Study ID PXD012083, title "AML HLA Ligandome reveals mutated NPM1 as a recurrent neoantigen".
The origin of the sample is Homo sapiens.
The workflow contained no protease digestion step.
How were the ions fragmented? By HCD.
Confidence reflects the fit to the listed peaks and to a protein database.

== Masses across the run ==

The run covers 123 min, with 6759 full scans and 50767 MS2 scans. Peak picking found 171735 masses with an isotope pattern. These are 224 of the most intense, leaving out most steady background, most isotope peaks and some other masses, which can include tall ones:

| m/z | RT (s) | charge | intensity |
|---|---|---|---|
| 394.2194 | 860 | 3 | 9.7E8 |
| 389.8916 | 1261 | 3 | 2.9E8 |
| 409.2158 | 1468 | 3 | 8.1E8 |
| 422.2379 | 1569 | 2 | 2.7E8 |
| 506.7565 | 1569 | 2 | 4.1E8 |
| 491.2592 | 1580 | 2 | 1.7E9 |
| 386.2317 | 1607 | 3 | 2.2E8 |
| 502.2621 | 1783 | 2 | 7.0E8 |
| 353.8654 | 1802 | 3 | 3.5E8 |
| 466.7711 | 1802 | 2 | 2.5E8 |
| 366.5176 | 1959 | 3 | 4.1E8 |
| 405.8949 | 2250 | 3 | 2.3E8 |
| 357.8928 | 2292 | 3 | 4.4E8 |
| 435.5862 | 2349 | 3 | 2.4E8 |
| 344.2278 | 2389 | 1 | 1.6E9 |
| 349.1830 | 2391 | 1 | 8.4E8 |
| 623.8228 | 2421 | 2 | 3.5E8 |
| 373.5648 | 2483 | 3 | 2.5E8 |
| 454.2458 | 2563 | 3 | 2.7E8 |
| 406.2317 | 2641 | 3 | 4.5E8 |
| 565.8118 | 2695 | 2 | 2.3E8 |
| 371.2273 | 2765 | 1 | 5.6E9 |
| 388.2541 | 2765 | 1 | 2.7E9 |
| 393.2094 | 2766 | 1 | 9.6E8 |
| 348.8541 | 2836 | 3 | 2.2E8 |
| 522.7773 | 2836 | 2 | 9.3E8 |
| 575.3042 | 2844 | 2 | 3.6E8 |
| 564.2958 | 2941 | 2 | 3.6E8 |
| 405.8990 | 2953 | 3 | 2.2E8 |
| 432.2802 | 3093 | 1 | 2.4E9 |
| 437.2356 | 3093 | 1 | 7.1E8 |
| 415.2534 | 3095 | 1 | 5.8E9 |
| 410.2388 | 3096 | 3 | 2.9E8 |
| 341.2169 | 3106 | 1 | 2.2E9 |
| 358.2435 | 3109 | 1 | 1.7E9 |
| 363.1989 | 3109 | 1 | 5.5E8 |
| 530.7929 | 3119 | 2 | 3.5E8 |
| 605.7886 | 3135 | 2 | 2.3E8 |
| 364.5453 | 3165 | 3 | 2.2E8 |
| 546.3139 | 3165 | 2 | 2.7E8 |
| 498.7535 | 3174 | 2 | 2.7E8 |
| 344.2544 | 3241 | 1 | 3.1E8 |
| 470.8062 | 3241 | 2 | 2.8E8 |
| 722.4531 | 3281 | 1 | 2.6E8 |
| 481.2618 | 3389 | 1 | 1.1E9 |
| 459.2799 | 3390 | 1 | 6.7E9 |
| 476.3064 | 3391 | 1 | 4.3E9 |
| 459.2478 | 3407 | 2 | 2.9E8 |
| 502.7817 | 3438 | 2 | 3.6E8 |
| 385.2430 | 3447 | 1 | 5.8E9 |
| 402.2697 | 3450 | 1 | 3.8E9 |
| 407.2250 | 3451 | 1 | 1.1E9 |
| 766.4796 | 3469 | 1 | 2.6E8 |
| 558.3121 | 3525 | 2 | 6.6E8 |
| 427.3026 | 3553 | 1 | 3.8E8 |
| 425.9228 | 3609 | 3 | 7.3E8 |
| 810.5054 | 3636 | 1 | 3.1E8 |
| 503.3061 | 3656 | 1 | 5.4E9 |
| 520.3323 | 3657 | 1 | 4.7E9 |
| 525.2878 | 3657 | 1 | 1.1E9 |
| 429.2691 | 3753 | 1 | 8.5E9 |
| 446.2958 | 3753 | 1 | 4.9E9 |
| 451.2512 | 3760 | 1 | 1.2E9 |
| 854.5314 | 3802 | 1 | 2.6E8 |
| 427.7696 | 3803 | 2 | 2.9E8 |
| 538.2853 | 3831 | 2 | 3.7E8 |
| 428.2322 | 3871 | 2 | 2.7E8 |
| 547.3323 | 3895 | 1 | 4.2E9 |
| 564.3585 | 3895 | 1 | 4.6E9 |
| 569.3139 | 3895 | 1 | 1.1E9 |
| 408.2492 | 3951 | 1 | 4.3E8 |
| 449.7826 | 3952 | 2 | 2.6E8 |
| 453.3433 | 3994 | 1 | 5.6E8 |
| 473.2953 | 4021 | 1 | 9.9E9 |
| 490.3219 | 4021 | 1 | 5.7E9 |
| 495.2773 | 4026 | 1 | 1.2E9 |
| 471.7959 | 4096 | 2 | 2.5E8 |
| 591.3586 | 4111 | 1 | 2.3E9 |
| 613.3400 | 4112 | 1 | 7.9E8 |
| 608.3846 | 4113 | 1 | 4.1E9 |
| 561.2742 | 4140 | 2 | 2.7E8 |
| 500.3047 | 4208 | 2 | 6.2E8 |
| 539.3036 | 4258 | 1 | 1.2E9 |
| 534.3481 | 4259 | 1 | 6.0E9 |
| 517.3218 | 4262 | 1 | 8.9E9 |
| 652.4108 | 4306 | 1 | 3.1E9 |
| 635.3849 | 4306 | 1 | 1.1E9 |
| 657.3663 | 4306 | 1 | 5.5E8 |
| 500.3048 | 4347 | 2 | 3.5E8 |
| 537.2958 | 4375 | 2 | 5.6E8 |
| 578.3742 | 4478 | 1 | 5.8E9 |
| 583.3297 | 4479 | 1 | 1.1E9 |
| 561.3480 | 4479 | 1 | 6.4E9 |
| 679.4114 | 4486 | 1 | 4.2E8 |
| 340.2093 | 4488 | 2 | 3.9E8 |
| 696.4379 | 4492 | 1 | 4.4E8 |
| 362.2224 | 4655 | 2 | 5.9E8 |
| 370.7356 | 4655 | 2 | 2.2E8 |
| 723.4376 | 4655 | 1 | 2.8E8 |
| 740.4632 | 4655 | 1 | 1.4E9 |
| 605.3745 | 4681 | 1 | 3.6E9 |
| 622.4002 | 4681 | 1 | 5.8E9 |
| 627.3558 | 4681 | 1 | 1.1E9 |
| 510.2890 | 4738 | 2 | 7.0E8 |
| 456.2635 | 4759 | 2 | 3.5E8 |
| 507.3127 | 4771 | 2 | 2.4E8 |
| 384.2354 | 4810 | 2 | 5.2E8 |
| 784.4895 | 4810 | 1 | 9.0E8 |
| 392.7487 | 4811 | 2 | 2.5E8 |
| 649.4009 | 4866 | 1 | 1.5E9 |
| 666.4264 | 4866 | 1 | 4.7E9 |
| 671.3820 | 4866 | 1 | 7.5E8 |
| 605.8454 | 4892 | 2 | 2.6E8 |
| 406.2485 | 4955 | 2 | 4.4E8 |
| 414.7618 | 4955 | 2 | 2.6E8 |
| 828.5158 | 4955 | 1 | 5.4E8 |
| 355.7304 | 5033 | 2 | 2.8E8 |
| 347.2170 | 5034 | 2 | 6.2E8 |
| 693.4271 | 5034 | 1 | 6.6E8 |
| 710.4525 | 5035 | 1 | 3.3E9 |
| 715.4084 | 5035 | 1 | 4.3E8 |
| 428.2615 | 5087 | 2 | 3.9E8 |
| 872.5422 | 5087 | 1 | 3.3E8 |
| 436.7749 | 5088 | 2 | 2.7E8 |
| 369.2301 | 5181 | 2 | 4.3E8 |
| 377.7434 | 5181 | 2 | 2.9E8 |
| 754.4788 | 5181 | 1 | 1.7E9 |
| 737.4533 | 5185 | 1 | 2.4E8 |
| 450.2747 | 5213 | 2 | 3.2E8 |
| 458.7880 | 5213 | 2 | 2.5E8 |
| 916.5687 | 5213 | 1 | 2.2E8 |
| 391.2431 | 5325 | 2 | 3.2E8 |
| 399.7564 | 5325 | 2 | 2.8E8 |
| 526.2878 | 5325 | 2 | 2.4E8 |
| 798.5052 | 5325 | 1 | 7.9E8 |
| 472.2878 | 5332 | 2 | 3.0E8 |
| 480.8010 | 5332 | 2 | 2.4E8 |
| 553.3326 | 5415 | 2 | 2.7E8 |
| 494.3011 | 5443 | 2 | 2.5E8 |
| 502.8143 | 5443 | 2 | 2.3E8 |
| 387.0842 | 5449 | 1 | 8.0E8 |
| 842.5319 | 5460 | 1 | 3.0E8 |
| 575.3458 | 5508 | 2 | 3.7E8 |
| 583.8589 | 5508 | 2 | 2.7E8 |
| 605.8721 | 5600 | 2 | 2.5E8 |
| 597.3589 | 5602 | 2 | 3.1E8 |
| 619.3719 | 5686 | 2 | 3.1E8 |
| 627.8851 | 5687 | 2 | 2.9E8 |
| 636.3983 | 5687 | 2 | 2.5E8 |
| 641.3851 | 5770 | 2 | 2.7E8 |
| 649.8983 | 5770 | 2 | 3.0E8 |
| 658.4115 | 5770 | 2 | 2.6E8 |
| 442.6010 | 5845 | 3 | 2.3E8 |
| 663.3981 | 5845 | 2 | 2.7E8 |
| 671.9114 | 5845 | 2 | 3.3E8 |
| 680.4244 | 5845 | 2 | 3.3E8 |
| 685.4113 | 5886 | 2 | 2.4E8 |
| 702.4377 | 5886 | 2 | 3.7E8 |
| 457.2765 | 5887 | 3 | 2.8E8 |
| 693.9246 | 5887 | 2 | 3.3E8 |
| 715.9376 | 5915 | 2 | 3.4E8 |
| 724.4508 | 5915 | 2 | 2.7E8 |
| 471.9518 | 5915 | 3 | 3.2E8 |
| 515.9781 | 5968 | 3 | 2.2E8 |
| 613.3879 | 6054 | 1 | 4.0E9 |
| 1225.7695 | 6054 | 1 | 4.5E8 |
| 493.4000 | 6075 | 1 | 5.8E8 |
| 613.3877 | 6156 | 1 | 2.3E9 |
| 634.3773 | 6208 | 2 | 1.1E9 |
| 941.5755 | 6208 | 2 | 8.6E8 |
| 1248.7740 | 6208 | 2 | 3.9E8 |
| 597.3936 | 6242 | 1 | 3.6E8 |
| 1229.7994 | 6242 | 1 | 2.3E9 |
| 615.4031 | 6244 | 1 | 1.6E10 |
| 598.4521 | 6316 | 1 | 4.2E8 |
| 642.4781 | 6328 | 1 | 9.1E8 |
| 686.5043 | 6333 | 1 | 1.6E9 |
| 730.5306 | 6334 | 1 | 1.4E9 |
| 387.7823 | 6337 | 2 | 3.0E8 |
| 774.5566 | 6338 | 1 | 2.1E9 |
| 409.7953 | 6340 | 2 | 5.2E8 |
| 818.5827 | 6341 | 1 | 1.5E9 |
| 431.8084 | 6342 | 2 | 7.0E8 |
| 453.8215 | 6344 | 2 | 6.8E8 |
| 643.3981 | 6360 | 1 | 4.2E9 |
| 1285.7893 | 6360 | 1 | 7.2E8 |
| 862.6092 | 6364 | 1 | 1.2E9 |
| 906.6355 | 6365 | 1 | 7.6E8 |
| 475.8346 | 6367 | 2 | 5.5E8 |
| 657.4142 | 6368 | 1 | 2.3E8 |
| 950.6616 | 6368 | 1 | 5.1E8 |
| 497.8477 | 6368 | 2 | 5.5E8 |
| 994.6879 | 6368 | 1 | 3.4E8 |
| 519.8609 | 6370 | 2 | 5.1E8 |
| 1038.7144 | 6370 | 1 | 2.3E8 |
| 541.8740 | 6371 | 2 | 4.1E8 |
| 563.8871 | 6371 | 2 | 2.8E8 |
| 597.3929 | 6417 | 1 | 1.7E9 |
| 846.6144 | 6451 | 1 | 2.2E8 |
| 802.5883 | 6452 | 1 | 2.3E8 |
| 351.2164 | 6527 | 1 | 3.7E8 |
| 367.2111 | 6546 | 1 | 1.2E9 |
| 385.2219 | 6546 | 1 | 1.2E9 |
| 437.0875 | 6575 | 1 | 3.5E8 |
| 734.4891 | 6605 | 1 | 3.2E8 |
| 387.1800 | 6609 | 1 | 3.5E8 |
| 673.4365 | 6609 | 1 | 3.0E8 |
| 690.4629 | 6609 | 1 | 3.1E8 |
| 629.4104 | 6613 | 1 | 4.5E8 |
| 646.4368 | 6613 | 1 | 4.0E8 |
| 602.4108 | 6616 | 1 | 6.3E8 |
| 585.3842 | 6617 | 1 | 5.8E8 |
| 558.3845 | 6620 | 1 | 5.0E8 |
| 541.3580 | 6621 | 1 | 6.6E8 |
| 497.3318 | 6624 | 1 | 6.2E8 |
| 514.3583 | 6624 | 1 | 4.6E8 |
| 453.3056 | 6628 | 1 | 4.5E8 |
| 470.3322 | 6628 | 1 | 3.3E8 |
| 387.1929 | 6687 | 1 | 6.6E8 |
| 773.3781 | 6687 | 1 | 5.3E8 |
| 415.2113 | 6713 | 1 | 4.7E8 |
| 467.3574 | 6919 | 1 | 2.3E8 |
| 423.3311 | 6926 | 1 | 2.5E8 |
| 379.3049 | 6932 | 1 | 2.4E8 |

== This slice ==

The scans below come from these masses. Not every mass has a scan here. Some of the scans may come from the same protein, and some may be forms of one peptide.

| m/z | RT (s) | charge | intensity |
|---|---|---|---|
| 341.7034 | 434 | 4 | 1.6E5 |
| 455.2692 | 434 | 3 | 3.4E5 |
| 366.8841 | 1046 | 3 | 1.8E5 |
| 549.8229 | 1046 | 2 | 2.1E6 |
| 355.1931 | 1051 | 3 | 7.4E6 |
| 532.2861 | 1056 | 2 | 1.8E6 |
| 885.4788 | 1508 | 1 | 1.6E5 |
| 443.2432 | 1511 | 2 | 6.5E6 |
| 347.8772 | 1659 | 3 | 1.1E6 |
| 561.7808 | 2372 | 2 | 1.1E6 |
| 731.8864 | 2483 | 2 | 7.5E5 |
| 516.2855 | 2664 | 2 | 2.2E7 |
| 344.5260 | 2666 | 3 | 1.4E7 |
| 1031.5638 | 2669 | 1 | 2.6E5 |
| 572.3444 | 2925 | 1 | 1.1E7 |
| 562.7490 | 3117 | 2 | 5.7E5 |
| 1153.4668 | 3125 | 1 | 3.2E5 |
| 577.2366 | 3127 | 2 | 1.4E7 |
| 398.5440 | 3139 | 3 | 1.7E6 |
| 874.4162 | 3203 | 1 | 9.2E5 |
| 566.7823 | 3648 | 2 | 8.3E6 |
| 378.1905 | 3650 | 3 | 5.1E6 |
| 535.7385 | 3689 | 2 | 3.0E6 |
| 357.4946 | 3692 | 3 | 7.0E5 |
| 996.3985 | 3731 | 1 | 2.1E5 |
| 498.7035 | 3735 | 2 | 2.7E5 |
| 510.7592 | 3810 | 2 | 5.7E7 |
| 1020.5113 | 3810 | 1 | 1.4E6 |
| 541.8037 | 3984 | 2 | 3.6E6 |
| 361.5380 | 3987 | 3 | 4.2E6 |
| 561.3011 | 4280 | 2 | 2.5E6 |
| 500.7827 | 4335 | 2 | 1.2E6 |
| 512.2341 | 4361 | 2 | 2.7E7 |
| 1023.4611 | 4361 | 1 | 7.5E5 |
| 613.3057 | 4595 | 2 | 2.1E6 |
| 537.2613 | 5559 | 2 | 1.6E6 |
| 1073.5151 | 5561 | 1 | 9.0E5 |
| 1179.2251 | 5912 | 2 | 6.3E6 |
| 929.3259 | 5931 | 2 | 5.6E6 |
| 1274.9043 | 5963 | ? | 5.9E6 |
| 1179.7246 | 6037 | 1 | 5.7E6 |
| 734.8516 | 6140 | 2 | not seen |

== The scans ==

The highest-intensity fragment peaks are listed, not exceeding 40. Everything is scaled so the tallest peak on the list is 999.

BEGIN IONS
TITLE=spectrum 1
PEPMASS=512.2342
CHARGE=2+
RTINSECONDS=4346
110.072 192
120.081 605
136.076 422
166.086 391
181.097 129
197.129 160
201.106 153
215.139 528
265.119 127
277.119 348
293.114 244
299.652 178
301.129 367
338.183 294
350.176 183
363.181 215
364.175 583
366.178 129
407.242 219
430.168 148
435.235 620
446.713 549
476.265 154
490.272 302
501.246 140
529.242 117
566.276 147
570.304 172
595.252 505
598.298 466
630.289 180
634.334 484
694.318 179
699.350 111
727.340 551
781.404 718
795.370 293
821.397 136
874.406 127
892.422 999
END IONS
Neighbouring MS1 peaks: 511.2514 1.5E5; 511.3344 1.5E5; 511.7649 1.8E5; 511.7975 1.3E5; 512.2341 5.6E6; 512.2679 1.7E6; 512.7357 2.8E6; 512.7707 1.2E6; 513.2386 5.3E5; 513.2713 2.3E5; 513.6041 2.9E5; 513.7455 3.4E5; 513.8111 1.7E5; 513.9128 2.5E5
Annotation:
* 166.086 = y1
* 595.252 = y4
* 694.318 = y5
* 795.370 = y6
* 892.422 = y7
* 446.713 = y7 2+
* 566.276 = b5
* 277.119 = y2-H2O
* 874.406 = y7-H2O
* 201.106 = a2
* 338.183 = int. TVH
* 435.235 = int. PTVH
* 501.246 = int. TVHY
* 529.242 = int. VHYE
* 598.298 = int. PTVHY
* 727.340 = int. PTVHYE
* 110.072 = immonium H
* 120.081 = immonium F
* 136.076 = immonium Y
Proposed peptide: MPTVHYEF
Certainty: very strong, 99%
Also possible: -

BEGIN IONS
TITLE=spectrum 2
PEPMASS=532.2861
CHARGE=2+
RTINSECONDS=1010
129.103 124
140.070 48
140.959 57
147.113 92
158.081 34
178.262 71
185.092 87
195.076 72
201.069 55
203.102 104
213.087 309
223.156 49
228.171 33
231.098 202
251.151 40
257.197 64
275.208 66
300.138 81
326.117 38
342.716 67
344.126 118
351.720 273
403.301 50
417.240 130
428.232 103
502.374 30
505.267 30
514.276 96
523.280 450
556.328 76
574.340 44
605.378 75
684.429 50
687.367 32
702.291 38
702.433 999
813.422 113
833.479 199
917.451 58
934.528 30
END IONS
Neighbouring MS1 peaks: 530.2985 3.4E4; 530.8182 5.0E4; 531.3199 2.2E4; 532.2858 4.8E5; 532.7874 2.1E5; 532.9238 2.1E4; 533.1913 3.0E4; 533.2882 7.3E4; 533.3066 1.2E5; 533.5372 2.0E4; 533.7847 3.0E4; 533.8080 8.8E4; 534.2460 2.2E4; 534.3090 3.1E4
Annotation:
* 147.113 = y1
* 275.208 = y2
* 403.301 = y3
* 502.374 = y4
* 605.378 = y5
* 702.433 = y6
* 351.720 = y6 2+
* 833.479 = y7
* 417.240 = y7 2+
* 934.528 = y8
* 231.098 = b2
* 917.451 = b8
* 129.103 = y1-H2O
* 257.197 = y2-H2O
* 213.087 = b2-H2O
* 344.126 = b3-H2O
* 203.102 = a2
* 523.280 = p-H2O 2+
* 201.069 = int. PC
* 228.171 = int. VK
* 300.138 = int. PCV
* 428.232 = int. PCVK
* 556.328 = int. PCVKK
Proposed peptide: ETMPCVKKK
Certainty: very strong, 99%
Also possible: -

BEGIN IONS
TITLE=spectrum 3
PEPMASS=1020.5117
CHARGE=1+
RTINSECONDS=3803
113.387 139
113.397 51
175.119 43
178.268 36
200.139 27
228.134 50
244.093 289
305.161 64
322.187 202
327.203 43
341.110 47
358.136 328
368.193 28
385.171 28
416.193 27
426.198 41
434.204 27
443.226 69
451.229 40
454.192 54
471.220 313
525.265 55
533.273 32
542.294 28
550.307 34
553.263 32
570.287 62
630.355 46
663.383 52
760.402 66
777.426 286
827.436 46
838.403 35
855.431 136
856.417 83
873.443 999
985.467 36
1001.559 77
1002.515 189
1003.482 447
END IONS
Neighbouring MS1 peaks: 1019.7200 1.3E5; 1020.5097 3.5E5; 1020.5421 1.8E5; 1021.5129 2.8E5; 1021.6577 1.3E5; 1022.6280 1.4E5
Annotation:
* 322.187 = y2
* 451.229 = y3
* 663.383 = y5
* 777.426 = y6
* 244.093 = b2
* 358.136 = b3
* 471.220 = b4
* 570.287 = b5
* 855.431 = b7
* 533.273 = y4-NH3
* 760.402 = y6-NH3
* 454.192 = b4-NH3
* 553.263 = b5-NH3
* 838.403 = b7-NH3
* 443.226 = a4
* 542.294 = a5
* 827.436 = a7
* 1003.482 = p-NH3
* 200.139 = int. NL-CO
* 228.134 = int. NL
* 327.203 = int. NLV
Proposed peptide: NENLVERF
Certainty: very strong, 99%
Also possible: -

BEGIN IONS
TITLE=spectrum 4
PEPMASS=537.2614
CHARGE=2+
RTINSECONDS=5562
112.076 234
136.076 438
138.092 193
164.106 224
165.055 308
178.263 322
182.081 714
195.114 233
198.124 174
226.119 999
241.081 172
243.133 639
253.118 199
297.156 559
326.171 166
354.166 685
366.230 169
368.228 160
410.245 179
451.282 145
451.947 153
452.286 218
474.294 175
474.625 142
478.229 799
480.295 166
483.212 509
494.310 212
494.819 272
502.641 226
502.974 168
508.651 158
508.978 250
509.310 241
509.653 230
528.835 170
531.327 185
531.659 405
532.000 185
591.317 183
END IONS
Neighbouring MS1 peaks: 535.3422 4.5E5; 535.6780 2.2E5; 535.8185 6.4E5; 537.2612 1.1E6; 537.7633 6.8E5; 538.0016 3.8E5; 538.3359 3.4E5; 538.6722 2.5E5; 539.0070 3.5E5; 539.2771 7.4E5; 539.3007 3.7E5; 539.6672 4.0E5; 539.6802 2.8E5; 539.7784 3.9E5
Annotation:
* 182.081 = y1
* 253.118 = y2
* 478.229 = y4
* 591.317 = y5
* 241.081 = b2
* 354.166 = b3
* 483.212 = b4
* 326.171 = a3
* 297.156 = int. PQA
* 136.076 = immonium Y
Proposed peptide: [Gln->pyro-Glu]-QELEIPQAY
Certainty: very strong, 99%
Also possible: -

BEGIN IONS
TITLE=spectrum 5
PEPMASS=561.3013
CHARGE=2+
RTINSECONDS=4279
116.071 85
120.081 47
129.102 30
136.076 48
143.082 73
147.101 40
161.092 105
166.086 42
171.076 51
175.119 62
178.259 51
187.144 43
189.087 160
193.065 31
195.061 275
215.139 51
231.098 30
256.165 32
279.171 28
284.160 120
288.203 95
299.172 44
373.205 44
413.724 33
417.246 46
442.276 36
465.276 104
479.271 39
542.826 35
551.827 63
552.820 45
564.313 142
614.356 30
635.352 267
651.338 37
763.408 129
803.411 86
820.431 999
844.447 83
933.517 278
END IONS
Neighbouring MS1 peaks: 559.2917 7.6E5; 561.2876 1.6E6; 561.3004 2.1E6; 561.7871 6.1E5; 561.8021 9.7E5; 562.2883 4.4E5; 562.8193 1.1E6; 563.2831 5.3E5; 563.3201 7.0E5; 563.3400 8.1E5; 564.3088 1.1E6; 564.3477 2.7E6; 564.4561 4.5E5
Annotation:
* 175.119 = y1
* 288.203 = y2
* 417.246 = y3
* 564.313 = y4
* 635.352 = y5
* 763.408 = y6
* 820.431 = y7
* 933.517 = y8
* 189.087 = b2
* 373.205 = y6-H2O 2+
* 803.411 = y7-NH3
* 171.076 = b2-H2O
* 284.160 = b3-H2O
* 161.092 = a2
* 187.144 = int. TI-CO
* 215.139 = int. TI
* 299.172 = int. IGQ
* 120.081 = immonium F
Proposed peptide: STIGQAFELR
Certainty: very strong, 99%
Also possible: -

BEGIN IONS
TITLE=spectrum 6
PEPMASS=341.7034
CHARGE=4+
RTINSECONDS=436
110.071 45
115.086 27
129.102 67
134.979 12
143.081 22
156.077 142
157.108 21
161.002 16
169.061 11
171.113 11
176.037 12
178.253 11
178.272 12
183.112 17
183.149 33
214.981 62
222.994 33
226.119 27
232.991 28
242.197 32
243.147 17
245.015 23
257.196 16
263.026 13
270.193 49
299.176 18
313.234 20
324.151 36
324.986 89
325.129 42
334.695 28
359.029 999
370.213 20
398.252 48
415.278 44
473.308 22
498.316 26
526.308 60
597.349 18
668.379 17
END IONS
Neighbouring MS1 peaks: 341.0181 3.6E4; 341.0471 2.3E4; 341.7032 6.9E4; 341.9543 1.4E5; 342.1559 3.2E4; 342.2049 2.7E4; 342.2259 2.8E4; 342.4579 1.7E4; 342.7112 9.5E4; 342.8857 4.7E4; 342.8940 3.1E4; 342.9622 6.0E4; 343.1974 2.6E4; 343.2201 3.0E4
Annotation:
* 156.077 = y1
* 597.349 = y5
* 299.176 = y5 2+
* 668.379 = y6
* 334.695 = y6 2+
* 370.213 = y7 2+
* 270.193 = b2
* 398.252 = b4
* 526.308 = b5
* 242.197 = a2
* 313.234 = a3
* 498.316 = a5
* 110.071 = immonium H
Proposed peptide: RIAGQVAAANKKH
Certainty: very strong, 99%
Also possible: -

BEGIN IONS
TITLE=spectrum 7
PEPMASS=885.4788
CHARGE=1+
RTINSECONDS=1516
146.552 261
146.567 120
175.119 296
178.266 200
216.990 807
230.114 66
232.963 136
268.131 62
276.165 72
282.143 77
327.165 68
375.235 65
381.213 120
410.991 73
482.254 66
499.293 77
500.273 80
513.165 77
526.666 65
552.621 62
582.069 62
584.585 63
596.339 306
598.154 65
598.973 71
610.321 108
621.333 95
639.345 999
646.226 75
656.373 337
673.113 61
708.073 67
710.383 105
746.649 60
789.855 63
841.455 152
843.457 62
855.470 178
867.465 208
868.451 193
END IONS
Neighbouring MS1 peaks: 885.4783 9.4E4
Annotation:
* 175.119 = y1
* 276.165 = y2
* 375.235 = y3
* 656.373 = y6
* 230.114 = b3
* 327.165 = b4
* 610.321 = b7
* 639.345 = y6-NH3
* 710.383 = y7-NH3
* 867.465 = p-H2O
* 868.451 = p-NH3
* 282.143 = int. PPS
* 381.213 = int. PPSV
Proposed peptide: SAAPPSVTR
Certainty: strong, 85%
Also possible: TAGPSPVTR [very weak, 10%]

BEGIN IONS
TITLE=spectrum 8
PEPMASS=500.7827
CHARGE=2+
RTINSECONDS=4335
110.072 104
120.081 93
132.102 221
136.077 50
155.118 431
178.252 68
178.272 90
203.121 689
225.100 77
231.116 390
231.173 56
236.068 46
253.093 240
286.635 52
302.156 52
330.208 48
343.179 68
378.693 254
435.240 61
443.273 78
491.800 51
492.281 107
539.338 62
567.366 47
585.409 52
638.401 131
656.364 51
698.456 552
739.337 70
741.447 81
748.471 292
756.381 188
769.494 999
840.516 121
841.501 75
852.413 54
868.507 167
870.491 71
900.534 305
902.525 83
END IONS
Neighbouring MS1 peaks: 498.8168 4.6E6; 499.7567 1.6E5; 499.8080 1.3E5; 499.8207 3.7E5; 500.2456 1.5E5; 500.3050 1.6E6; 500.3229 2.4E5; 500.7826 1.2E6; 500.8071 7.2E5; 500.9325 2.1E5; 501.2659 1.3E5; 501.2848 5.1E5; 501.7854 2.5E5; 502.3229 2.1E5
Annotation:
* 132.102 = y1
* 585.409 = y5
* 748.471 = y6
* 443.273 = y7 2+
* 253.093 = b2
* 286.635 = b4 2+
* 343.179 = b5 2+
* 756.381 = b6
* 378.693 = b6 2+
* 435.240 = b7 2+
* 868.507 = y7-NH3
* 225.100 = a2
* 110.072 = immonium H
* 136.077 = immonium Y
Proposed peptide: DHYRIALL
Certainty: very strong, 99%
Also possible: -

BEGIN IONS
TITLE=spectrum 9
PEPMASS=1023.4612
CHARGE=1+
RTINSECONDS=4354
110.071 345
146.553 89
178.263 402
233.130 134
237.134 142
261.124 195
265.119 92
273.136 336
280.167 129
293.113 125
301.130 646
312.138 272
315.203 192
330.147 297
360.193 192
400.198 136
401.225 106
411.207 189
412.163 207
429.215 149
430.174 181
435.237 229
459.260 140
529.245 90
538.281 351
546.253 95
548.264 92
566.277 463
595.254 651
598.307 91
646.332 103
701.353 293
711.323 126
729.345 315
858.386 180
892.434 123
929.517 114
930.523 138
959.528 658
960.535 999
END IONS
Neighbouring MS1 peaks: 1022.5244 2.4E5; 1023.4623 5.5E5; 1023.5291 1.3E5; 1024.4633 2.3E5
Same neutral mass as scan 1, in a different charge state and at about the same time. Shared peaks include scan 1's b5, y4 and y7.
Annotation:
* 595.254 = y4
* 892.434 = y7
* 330.147 = b3
* 429.215 = b4
* 566.277 = b5
* 729.345 = b6
* 858.386 = b7
* 411.207 = b4-H2O
* 548.264 = b5-H2O
* 711.323 = b6-H2O
* 401.225 = a4
* 538.281 = a5
* 400.198 = int. VHY
* 412.163 = int. HYE-H2O
* 430.174 = int. HYE
* 435.237 = int. PTVH
* 529.245 = int. VHYE
* 110.071 = immonium H
Proposed peptide: MPTVHYEF
Certainty: very strong, 99%
Also possible: -

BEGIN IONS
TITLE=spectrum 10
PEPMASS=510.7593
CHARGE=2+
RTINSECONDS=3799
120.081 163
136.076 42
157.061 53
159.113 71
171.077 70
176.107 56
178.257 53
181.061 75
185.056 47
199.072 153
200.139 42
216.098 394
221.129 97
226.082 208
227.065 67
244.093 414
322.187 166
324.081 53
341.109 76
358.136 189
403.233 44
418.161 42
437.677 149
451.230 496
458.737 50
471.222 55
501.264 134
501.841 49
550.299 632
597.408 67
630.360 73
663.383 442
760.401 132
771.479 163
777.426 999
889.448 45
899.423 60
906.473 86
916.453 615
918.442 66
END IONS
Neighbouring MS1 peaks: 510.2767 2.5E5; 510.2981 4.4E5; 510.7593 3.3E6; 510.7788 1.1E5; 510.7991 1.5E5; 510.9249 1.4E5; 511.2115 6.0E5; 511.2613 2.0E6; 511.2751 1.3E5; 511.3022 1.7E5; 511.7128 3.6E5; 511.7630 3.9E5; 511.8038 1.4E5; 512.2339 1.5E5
Same neutral mass as scan 3, in a different charge state and at about the same time. Shared peaks include scan 3's b2, b3, b4, y2, y3, y5 and y6.
Annotation:
* 322.187 = y2
* 451.230 = y3
* 550.299 = y4
* 663.383 = y5
* 777.426 = y6
* 906.473 = y7
* 244.093 = b2
* 358.136 = b3
* 471.222 = b4
* 760.401 = y6-NH3
* 889.448 = y7-NH3
* 226.082 = b2-H2O
* 227.065 = b2-NH3
* 341.109 = b3-NH3
* 216.098 = a2
* 120.081 = immonium F
Proposed peptide: NENLVERF
Certainty: very strong, 99%
Also possible: -

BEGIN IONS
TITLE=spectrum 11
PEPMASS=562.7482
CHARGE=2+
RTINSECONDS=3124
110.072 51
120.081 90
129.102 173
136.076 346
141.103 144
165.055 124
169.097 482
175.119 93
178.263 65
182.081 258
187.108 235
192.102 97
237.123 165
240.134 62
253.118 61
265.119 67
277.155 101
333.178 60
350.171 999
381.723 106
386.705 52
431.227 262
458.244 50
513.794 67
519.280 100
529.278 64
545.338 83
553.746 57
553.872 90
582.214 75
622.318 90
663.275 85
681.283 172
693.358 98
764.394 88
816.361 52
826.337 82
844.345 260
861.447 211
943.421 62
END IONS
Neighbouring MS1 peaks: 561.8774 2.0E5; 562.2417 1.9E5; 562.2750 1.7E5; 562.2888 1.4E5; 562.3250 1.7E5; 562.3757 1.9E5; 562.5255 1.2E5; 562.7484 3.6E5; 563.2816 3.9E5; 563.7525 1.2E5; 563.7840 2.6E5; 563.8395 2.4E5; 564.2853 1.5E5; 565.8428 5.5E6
Annotation:
* 182.081 = y1
* 582.214 = b5
* 681.283 = b6
* 844.345 = b7
* 943.421 = b8
* 663.275 = b6-H2O
* 826.337 = b7-H2O
* 553.746 = p-H2O 2+
* 110.072 = immonium H
* 136.076 = immonium Y
Proposed peptide: EEEHGVYVY
Certainty: strong, 90%
Also possible: -

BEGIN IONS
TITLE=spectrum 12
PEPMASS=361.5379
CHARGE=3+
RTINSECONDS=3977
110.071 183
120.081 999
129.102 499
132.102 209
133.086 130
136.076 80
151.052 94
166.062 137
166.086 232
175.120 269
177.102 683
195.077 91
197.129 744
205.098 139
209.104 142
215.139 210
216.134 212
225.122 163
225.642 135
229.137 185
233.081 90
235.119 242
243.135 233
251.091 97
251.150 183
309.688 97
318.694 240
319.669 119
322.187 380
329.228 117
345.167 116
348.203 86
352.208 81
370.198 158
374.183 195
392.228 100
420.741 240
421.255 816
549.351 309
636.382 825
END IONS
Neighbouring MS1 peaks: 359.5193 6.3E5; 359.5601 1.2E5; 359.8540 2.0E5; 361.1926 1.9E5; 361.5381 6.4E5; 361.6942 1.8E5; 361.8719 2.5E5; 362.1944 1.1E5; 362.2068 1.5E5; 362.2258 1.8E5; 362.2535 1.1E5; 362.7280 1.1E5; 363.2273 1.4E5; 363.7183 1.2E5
Annotation:
* 175.120 = y1
* 322.187 = y2
* 421.255 = y3
* 549.351 = y4
* 636.382 = y5
* 318.694 = y5 2+
* 392.228 = y6 2+
* 420.741 = y7 2+
* 243.135 = b2
* 309.688 = y5-H2O 2+
* 225.122 = b2-H2O
* 215.139 = a2
* 177.102 = int. GF-CO
* 205.098 = int. GF
* 216.134 = int. SK
* 120.081 = immonium F
Proposed peptide: ELGFSKVFR
Certainty: very strong, 99%
Also possible: -

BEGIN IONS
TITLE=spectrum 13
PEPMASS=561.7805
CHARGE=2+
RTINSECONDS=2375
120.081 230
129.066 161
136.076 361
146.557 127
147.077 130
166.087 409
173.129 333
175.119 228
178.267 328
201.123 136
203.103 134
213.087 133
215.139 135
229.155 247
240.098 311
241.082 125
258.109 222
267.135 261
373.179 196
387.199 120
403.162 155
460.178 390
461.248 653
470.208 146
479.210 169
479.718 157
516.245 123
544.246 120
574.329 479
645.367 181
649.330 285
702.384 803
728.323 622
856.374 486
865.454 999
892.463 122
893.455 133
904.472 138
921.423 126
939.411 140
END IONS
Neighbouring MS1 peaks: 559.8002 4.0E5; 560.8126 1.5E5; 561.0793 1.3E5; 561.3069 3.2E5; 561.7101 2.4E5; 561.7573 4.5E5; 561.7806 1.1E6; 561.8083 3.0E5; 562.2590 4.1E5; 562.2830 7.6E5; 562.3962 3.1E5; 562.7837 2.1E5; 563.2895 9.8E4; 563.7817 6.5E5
Annotation:
* 175.119 = y1
* 461.248 = y5
* 574.329 = y6
* 645.367 = y7
* 702.384 = y8
* 865.454 = y9
* 258.109 = b2
* 387.199 = y4-NH3
* 240.098 = b2-H2O
* 241.082 = b2-NH3
* 403.162 = b3-H2O
* 460.178 = b4-H2O
* 129.066 = int. GA
* 136.076 = immonium Y
Proposed peptide: EQYGALGGTAR
Certainty: very strong, 99%
Also possible: -

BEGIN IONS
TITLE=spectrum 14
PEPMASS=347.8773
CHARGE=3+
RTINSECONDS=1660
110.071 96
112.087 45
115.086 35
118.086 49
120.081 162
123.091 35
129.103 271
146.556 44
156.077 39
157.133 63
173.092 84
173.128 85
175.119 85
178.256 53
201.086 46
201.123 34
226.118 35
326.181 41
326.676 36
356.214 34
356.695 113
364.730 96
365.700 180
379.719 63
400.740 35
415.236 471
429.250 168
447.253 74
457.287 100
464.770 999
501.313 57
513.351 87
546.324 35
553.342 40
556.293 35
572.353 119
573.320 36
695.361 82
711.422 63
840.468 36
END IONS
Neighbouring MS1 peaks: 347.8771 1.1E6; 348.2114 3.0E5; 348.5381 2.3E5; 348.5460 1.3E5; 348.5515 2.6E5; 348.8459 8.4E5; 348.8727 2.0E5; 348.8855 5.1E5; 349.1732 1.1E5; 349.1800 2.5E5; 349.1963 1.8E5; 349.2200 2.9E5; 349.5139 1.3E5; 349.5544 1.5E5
Annotation:
* 118.086 = y1
* 501.313 = y4
* 572.353 = y5
* 364.730 = y6 2+
* 429.250 = y7 2+
* 464.770 = y8 2+
* 711.422 = y6-NH3
* 356.214 = y6-NH3 2+
* 840.468 = y7-NH3
* 326.181 = b6-H2O 2+
* 326.676 = b6-NH3 2+
* 157.133 = a2
* 173.092 = int. AE-CO
* 201.086 = int. AE
* 112.087 = immonium R-NH3
Proposed peptide: IAERAQRVV
Certainty: very strong, 99%
Also possible: -

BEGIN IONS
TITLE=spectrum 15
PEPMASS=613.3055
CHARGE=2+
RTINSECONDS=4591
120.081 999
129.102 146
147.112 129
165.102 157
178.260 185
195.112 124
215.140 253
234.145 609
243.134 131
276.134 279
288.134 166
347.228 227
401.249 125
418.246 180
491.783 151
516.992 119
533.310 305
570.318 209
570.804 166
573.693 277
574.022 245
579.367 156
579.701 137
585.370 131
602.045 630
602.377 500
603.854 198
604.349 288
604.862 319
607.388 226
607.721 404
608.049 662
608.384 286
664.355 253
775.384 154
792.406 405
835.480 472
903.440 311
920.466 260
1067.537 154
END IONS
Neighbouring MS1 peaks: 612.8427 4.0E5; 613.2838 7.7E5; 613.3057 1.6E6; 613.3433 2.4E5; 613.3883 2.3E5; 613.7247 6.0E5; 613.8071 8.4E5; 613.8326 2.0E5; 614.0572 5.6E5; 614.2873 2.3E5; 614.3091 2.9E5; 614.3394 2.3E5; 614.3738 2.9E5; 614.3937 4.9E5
Annotation:
* 147.112 = y1
* 234.145 = y2
* 347.228 = y3
* 533.310 = y4
* 664.355 = y5
* 792.406 = y6
* 920.466 = y7
* 1067.537 = y8
* 129.102 = y1-H2O
* 775.384 = y6-NH3
* 903.440 = y7-NH3
* 288.134 = b3-H2O
* 120.081 = immonium F
Proposed peptide: GTFQQMWISK
Certainty: very strong, 99%
Also possible: -

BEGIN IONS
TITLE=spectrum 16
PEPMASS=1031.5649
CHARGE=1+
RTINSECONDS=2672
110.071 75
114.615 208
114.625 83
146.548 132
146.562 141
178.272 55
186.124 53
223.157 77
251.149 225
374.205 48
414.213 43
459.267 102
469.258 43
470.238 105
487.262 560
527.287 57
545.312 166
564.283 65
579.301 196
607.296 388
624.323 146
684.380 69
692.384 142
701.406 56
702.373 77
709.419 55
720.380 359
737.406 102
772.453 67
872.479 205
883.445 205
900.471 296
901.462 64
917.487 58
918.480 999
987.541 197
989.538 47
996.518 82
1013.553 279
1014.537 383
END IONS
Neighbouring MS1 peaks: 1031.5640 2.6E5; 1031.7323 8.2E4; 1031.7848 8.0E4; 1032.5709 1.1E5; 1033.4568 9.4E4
Annotation:
* 545.312 = y4
* 701.406 = y5
* 772.453 = y6
* 487.262 = b5
* 624.323 = b6
* 737.406 = b7
* 900.471 = b8
* 684.380 = y5-NH3
* 469.258 = b5-H2O
* 470.238 = b5-NH3
* 607.296 = b6-NH3
* 720.380 = b7-NH3
* 883.445 = b8-NH3
* 459.267 = a5
* 872.479 = a8
* 1013.553 = p-H2O
* 1014.537 = p-NH3
* 223.157 = int. HL-CO
* 251.149 = int. HL
* 414.213 = int. HLY
* 110.071 = immonium H
Proposed peptide: ASTARHLYL
Certainty: very strong, 99%
Also possible: -

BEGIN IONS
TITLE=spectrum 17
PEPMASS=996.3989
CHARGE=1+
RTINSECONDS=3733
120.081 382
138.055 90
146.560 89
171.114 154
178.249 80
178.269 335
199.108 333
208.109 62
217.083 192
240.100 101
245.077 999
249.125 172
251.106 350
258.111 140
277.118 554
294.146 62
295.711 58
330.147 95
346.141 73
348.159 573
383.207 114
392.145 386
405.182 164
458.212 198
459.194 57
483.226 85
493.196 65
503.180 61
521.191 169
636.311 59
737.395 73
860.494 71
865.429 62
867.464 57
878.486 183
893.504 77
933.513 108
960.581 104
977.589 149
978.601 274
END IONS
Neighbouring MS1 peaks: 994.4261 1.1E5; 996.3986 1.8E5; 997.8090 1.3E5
Annotation:
* 251.106 = y2
* 348.159 = y3
* 245.077 = b2
* 392.145 = b3
* 521.191 = b4
* 330.147 = y3-H2O
* 458.212 = y4-H2O
* 459.194 = y4-NH3
* 503.180 = b4-H2O
* 217.083 = a2
* 493.196 = a4
* 171.114 = int. PT-CO
* 199.108 = int. PT
* 240.100 = int. EQ-H2O
* 249.125 = int. EF-CO
* 258.111 = int. EQ
* 277.118 = int. EF
* 120.081 = immonium F
Proposed peptide: DEFEQPTM
Certainty: very strong, 99%
Also possible: -

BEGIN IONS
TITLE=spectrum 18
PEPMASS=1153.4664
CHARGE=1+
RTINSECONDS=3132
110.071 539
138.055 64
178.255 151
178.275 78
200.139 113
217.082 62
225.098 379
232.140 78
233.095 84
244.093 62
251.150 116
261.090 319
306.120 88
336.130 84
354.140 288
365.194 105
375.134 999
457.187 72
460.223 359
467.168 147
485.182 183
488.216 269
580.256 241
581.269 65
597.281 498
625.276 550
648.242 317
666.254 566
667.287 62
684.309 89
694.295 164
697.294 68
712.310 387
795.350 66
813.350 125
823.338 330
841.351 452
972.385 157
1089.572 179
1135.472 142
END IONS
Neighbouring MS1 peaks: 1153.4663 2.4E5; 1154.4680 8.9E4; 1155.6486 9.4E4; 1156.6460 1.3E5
Annotation:
* 666.254 = y5
* 261.090 = b2
* 375.134 = b3
* 488.216 = b4
* 625.276 = b5
* 712.310 = b6
* 841.351 = b7
* 972.385 = b8
* 648.242 = y5-H2O
* 694.295 = b6-H2O
* 823.338 = b7-H2O
* 233.095 = a2
* 460.223 = a4
* 597.281 = a5
* 684.309 = a6
* 813.350 = a7
* 217.082 = int. SE
* 225.098 = int. HS
* 244.093 = int. EN
* 251.150 = int. IH
* 336.130 = int. HSE-H2O
* 354.140 = int. HSE
* 365.194 = int. NIH
* 485.182 = int. HSEM
* 110.071 = immonium H
Proposed peptide: MENIHSEMY
Certainty: very strong, 99%
Also possible: -

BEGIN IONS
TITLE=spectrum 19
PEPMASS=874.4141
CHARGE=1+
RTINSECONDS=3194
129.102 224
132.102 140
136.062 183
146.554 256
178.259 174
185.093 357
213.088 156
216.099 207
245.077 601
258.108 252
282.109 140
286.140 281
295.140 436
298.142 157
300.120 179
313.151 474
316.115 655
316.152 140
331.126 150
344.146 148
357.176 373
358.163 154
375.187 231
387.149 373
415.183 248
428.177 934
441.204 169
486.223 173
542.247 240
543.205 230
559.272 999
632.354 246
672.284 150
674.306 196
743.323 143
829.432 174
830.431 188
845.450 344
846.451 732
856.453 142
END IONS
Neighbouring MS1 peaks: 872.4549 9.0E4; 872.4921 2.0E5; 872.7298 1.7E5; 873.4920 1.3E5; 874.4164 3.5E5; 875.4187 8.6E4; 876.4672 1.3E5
Annotation:
* 132.102 = y1
* 375.187 = y3
* 559.272 = y5
* 674.306 = y6
* 316.152 = b3
* 743.323 = b7
* 357.176 = y3-H2O
* 542.247 = y5-NH3
Proposed peptide: LSDPSQDL
Certainty: moderate, 80%
Also possible: SIDPESNI [very weak, 10%]

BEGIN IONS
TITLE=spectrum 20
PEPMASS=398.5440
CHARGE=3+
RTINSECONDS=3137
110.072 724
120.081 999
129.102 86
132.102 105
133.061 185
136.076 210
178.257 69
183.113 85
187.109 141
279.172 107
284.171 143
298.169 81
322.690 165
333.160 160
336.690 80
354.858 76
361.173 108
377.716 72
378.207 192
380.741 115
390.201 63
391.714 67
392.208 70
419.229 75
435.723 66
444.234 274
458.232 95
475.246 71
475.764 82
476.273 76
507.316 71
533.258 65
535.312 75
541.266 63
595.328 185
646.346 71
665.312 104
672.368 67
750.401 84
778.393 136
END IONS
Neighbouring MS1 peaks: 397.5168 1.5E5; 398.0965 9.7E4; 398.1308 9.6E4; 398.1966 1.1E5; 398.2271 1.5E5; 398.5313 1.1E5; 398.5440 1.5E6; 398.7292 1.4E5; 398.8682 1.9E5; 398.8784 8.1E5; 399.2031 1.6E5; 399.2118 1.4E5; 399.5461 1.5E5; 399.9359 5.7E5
Annotation:
* 132.102 = y1
* 279.172 = y2
* 475.764 = y7 2+
* 665.312 = b5
* 333.160 = b5 2+
* 778.393 = b6
* 458.232 = b7 2+
* 750.401 = a6
* 535.312 = int. HQRI
* 110.072 = immonium H
* 120.081 = immonium F
Proposed peptide: DQHQRIHFL
Certainty: very strong, 99%
Also possible: -

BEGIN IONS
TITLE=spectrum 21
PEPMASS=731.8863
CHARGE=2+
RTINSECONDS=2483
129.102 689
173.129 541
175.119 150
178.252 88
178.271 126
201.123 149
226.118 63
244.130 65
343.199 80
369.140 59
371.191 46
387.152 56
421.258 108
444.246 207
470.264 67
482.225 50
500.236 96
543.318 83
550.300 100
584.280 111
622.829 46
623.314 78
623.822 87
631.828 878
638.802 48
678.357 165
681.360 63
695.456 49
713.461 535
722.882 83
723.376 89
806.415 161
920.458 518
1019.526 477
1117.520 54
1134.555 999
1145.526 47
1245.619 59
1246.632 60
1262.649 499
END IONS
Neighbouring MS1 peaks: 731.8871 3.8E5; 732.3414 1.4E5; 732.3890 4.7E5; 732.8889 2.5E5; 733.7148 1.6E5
Annotation:
* 175.119 = y1
* 421.258 = y3
* 550.300 = y4
* 678.357 = y5
* 806.415 = y6
* 920.458 = y7
* 1019.526 = y8
* 1134.555 = y9
* 1262.649 = y10
* 631.828 = y10 2+
* 681.360 = y11 2+
* 201.123 = b2
* 444.246 = b4
* 543.318 = b5
* 1117.520 = y9-NH3
* 1245.619 = y10-NH3
* 622.829 = y10-H2O 2+
* 623.314 = y10-NH3 2+
* 173.129 = a2
* 722.882 = p-H2O 2+
* 723.376 = p-NH3 2+
* 244.130 = int. KD
* 343.199 = int. VKD
* 1246.632 = y10-NH3 13C
Proposed peptide: TVKDVNQQEFVR
Certainty: very strong, 99%
Also possible: -

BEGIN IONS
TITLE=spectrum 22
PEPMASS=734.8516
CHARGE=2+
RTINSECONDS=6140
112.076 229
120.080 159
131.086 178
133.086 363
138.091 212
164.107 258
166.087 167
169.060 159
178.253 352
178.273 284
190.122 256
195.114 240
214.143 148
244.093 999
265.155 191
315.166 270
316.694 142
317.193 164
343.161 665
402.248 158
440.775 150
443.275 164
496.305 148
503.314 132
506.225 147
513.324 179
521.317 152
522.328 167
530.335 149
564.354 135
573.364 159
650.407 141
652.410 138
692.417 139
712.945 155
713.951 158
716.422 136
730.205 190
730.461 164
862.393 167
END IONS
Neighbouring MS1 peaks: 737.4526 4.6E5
Annotation:
* 166.087 = y1
* 265.155 = y2
* 244.093 = b3
* 343.161 = b4
* 506.225 = b5
* 169.060 = b2-H2O
* 315.166 = a4
* 120.080 = immonium F
Proposed peptide: [Acetyl]-SGGVYGGDEVGALVF
Certainty: strong, 90%
Also possible: -

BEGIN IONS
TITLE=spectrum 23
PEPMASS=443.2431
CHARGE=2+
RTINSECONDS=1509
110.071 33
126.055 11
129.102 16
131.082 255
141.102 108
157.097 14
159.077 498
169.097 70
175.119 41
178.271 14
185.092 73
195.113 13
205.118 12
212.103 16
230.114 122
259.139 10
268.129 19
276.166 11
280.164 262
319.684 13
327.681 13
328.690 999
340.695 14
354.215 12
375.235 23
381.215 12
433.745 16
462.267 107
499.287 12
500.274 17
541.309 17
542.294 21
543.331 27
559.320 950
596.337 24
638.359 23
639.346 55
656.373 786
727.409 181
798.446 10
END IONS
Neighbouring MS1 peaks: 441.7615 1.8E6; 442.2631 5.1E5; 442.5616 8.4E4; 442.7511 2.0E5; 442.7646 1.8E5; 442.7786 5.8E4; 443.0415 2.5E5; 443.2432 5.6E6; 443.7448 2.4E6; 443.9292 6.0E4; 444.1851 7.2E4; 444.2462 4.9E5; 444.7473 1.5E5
The same neutral mass as scan 7, in a different charge state and at about the same time. Shared peaks include that scan's b3, y1, y2, y3 and y6.
Annotation:
* 175.119 = y1
* 276.166 = y2
* 375.235 = y3
* 462.267 = y4
* 559.320 = y5
* 280.164 = y5 2+
* 656.373 = y6
* 328.690 = y6 2+
* 727.409 = y7
* 798.446 = y8
* 159.077 = b2
* 230.114 = b3
* 259.139 = y2-NH3
* 541.309 = y5-H2O
* 542.294 = y5-NH3
* 638.359 = y6-H2O
* 639.346 = y6-NH3
* 319.684 = y6-H2O 2+
* 212.103 = b3-H2O
* 131.082 = a2
* 141.102 = int. AP-CO
* 157.097 = int. PS-CO
* 169.097 = int. AP
* 185.092 = int. PS
* 195.113 = int. PP
* 381.215 = int. PPSV
Proposed peptide: SAAPPSVTR
Certainty: very strong, 99%
Also possible: -

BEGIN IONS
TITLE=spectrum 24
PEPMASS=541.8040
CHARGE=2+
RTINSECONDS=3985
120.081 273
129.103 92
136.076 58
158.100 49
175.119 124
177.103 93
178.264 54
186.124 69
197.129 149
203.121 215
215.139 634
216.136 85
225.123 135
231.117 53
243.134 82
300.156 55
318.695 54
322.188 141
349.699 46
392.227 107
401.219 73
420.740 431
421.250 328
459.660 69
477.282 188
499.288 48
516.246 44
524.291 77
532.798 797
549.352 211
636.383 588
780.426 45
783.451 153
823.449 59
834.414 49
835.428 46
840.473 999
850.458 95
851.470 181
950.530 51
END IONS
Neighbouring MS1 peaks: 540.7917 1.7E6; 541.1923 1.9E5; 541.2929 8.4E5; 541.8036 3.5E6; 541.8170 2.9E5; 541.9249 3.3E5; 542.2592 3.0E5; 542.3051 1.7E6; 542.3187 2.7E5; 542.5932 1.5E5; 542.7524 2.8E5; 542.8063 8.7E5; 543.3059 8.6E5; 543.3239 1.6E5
The same neutral mass as scan 12, at another charge and at about the same time. Shared peaks include scan 12's b2, y1, y2, y4, y5, y5 2+, y6 2+ and y7 2+.
Annotation:
* 175.119 = y1
* 322.188 = y2
* 549.352 = y4
* 636.383 = y5
* 318.695 = y5 2+
* 783.451 = y6
* 392.227 = y6 2+
* 840.473 = y7
* 420.740 = y7 2+
* 477.282 = y8 2+
* 243.134 = b2
* 300.156 = b3
* 823.449 = y7-NH3
* 225.123 = b2-H2O
* 516.246 = b5-H2O
* 215.139 = a2
* 532.798 = p-H2O 2+
* 216.136 = int. SK
* 120.081 = immonium F
Proposed peptide: ELGFSKVFR
Certainty: very strong, 99%
Also possible: -

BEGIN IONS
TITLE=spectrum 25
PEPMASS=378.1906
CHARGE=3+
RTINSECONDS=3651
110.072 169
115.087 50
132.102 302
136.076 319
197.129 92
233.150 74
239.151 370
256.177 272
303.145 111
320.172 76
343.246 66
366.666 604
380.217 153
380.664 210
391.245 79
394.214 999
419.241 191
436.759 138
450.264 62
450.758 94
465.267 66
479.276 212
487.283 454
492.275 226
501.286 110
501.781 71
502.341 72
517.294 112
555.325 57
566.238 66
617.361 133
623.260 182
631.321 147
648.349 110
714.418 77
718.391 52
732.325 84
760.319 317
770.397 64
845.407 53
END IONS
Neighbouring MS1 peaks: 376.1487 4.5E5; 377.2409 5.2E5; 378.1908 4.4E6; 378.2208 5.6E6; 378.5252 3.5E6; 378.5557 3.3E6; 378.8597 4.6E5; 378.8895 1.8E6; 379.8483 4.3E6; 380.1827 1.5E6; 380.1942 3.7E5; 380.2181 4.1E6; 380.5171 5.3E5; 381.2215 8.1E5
Annotation:
* 132.102 = y1
* 320.172 = b2
* 566.238 = b4
* 623.260 = b5
* 760.319 = b6
* 380.664 = b6 2+
* 303.145 = b2-NH3
* 732.325 = a6
* 110.072 = immonium H
* 136.076 = immonium Y
Proposed peptide: YRMDGHIQL
Certainty: very strong, 99%
Also possible: -
Probably mixed in: VRYPDRITL, 3+, precursor 378.22. Ions: y2 233.150, b2 256.177, b3 419.241, y5 617.361, b5 631.321, y6 714.418

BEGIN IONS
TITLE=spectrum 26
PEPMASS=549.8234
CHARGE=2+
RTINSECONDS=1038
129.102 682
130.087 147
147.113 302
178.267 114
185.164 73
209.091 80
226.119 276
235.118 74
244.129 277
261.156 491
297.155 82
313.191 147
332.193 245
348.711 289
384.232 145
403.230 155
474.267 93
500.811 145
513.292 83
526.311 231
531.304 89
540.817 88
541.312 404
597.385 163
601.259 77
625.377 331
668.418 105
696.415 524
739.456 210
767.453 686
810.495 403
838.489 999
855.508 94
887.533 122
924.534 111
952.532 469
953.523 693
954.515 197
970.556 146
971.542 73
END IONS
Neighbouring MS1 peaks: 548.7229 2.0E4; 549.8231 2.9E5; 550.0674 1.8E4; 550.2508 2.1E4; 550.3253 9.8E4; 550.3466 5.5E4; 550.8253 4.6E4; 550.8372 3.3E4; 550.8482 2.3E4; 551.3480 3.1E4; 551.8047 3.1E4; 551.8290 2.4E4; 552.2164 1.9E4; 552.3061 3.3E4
Against scan 6, this peptide measures about 265.15 Da lighter. Shared peaks include that scan's b5. Moved by the same mass: scan 6's y5 to 332.193 (y3 here), y6 to 403.230 (y4 here).
Annotation:
* 147.113 = y1
* 261.156 = y2
* 332.193 = y3
* 403.230 = y4
* 474.267 = y5
* 526.311 = b5
* 625.377 = b6
* 313.191 = b6 2+
* 696.415 = b7
* 348.711 = b7 2+
* 767.453 = b8
* 384.232 = b8 2+
* 838.489 = b9
* 952.532 = b10
* 129.102 = y1-H2O
* 130.087 = y1-NH3
* 244.129 = y2-NH3
* 597.385 = a6
* 668.418 = a7
* 739.456 = a8
* 810.495 = a9
* 924.534 = a10
* 540.817 = p-H2O 2+
* 541.312 = p-NH3 2+
Proposed peptide: RIAGQVAAANK
Certainty: very strong, 99%
Also possible: -

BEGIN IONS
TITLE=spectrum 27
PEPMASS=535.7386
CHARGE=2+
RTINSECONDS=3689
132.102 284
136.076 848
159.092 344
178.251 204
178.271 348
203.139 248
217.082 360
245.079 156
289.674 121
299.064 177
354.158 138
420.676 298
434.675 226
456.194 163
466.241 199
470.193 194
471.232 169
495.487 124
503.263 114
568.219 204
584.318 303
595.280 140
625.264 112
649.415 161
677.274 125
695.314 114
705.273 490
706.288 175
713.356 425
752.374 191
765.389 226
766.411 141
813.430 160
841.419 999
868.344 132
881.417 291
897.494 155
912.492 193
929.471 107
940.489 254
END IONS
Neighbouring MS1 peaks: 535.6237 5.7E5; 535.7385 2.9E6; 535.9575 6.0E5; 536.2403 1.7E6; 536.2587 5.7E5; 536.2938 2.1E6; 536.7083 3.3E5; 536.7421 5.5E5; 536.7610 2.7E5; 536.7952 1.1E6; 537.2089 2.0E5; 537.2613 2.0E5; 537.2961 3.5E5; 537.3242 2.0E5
Annotation:
* 132.102 = y1
* 203.139 = y2
* 503.263 = y4
* 245.079 = b2
* 568.219 = b4
* 705.273 = b5
* 868.344 = b6
* 434.675 = b6 2+
* 470.193 = b7 2+
* 217.082 = a2
* 136.076 = immonium Y
* 159.092 = immonium W
Proposed peptide: DEWHHYAL
Certainty: very strong, 99%
Also possible: -

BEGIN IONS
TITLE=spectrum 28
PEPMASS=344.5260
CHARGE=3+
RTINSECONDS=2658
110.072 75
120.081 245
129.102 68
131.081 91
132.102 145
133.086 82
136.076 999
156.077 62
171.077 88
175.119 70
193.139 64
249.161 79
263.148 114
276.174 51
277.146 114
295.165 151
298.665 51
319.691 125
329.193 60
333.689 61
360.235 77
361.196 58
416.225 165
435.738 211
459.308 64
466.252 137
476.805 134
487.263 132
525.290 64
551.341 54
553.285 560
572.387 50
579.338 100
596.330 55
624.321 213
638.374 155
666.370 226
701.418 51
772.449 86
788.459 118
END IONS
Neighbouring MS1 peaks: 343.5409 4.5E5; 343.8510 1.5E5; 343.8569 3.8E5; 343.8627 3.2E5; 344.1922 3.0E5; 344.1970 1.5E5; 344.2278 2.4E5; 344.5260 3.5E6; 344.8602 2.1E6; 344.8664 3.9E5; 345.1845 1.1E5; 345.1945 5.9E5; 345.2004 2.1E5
The same neutral mass as scan 16, at another charge and at about the same time. The peaks in common include scan 16's b5, b6, y5 and y6.
Annotation:
* 132.102 = y1
* 295.165 = y2
* 701.418 = y5
* 772.449 = y6
* 487.263 = b5
* 624.321 = b6
* 131.081 = a2
* 596.330 = a6
* 329.193 = int. TAR
* 416.225 = int. STAR
* 466.252 = int. TARH
* 110.072 = immonium H
* 136.076 = immonium Y
Proposed peptide: ASTARHLYL
Certainty: very strong, 99%
Also possible: -
Probably mixed in: FPSEIVGKR, 3+, precursor 344.87. Ions: y1 175.119, y3 360.235, y4 459.308, y5 572.387, y7 788.459

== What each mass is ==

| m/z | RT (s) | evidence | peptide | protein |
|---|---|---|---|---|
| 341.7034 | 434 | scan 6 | RIAGQVAAANKKH | RPS19 |
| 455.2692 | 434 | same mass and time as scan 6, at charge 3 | RIAGQVAAANKKH | RPS19 |
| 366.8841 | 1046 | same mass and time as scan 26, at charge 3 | RIAGQVAAANK | RPS19 |
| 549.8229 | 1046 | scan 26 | RIAGQVAAANK | RPS19 |
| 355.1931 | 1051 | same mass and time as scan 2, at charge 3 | ETMPCVKKK | RRM2 |
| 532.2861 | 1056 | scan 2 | ETMPCVKKK | RRM2 |
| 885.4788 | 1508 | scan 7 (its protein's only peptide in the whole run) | SAAPPSVTR | SCML1 (rests on one peptide) |
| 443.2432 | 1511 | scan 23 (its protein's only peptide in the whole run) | SAAPPSVTR | SCML1 (rests on one peptide) |
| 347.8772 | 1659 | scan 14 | IAERAQRVV | BBS2 |
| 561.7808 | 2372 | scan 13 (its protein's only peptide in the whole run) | EQYGALGGTAR | ASL (rests on one peptide) |
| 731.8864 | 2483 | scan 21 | TVKDVNQQEFVR | RPS19 |
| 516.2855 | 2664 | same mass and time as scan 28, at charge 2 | ASTARHLYL | RPS19 |
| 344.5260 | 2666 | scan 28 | ASTARHLYL | RPS19 |
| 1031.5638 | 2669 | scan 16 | ASTARHLYL | RPS19 |
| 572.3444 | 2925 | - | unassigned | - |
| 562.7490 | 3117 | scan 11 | EEEHGVYVY | PAN2 |
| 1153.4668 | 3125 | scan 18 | MENIHSEMY | RRM2 |
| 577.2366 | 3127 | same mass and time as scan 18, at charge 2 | MENIHSEMY | RRM2 |
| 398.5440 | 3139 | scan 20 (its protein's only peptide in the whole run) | DQHQRIHFL | ZNF789 (rests on one peptide) |
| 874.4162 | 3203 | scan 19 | LSDPSQDL (uncertain) | VPS11, if the peptide is right |
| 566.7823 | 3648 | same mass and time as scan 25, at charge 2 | YRMDGHIQL | BBS2 |
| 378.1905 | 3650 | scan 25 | YRMDGHIQL | BBS2 |
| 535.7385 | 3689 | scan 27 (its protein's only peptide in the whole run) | DEWHHYAL | CLSTN3 (rests on one peptide) |
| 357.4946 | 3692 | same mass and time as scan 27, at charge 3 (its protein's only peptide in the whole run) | DEWHHYAL | CLSTN3 (rests on one peptide) |
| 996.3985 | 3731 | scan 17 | DEFEQPTM | ELOA |
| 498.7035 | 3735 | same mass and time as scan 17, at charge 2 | DEFEQPTM | ELOA |
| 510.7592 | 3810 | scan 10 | NENLVERF | RRM2 (or a close relative) |
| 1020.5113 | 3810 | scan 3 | NENLVERF | RRM2 (or a close relative) |
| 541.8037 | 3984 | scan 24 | ELGFSKVFR | RRM2 |
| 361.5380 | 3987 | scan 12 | ELGFSKVFR | RRM2 |
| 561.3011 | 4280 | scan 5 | STIGQAFELR | SHC1 (or a close relative) |
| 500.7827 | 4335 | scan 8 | DHYRIALL | SFI1 |
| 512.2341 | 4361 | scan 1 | MPTVHYEF | ACTL6A |
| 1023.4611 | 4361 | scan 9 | MPTVHYEF | ACTL6A |
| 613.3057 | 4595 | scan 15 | GTFQQMWISK | ACTL6A (or a close relative) |
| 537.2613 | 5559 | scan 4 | [Gln->pyro-Glu]-QELEIPQAY | PAN2 |
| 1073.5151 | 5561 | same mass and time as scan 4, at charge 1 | [Gln->pyro-Glu]-QELEIPQAY | PAN2 |
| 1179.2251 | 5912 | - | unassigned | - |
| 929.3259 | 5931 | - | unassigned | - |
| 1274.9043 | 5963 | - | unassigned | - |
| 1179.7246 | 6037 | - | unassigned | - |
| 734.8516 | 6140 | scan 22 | [Acetyl]-SGGVYGGDEVGALVF | ACTL6A (or a close relative) |

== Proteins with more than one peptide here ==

- Scans 1, 9, 15 and 22: 3 peptides of Actin-like protein 6A (ACTL6A, O96019). These scans cover residues 2-16, 282-289 and 404-413 of its 429 residues. 2 of the peptides could also come from a close relative.
- Scans 2, 3, 10, 12, 18 and 24: 4 peptides of Ribonucleoside-diphosphate reductase subunit M2 (RRM2, P31350). These scans cover residues 142-149, 168-176, 198-206 and 334-342 of its 389 residues. 1 of the peptides could also come from a close relative.
- Scans 4 and 11: 2 peptides of PAN2-PAN3 deadenylation complex catalytic subunit PAN2 (PAN2, Q504Q3). These scans cover residues 629-637 and 842-850 of its 1202 residues.
- Scans 6, 16, 21, 26 and 28: 4 peptides of Small ribosomal subunit protein eS19 (RPS19, P39019). These scans cover residues 5-16, 58-66 and 133-145 of its 145 residues.
- Scans 14 and 25: 2 peptides of BBSome complex member BBS2 (BBS2, Q9BXC9). These scans cover residues 297-305 and 503-511 of its 721 residues.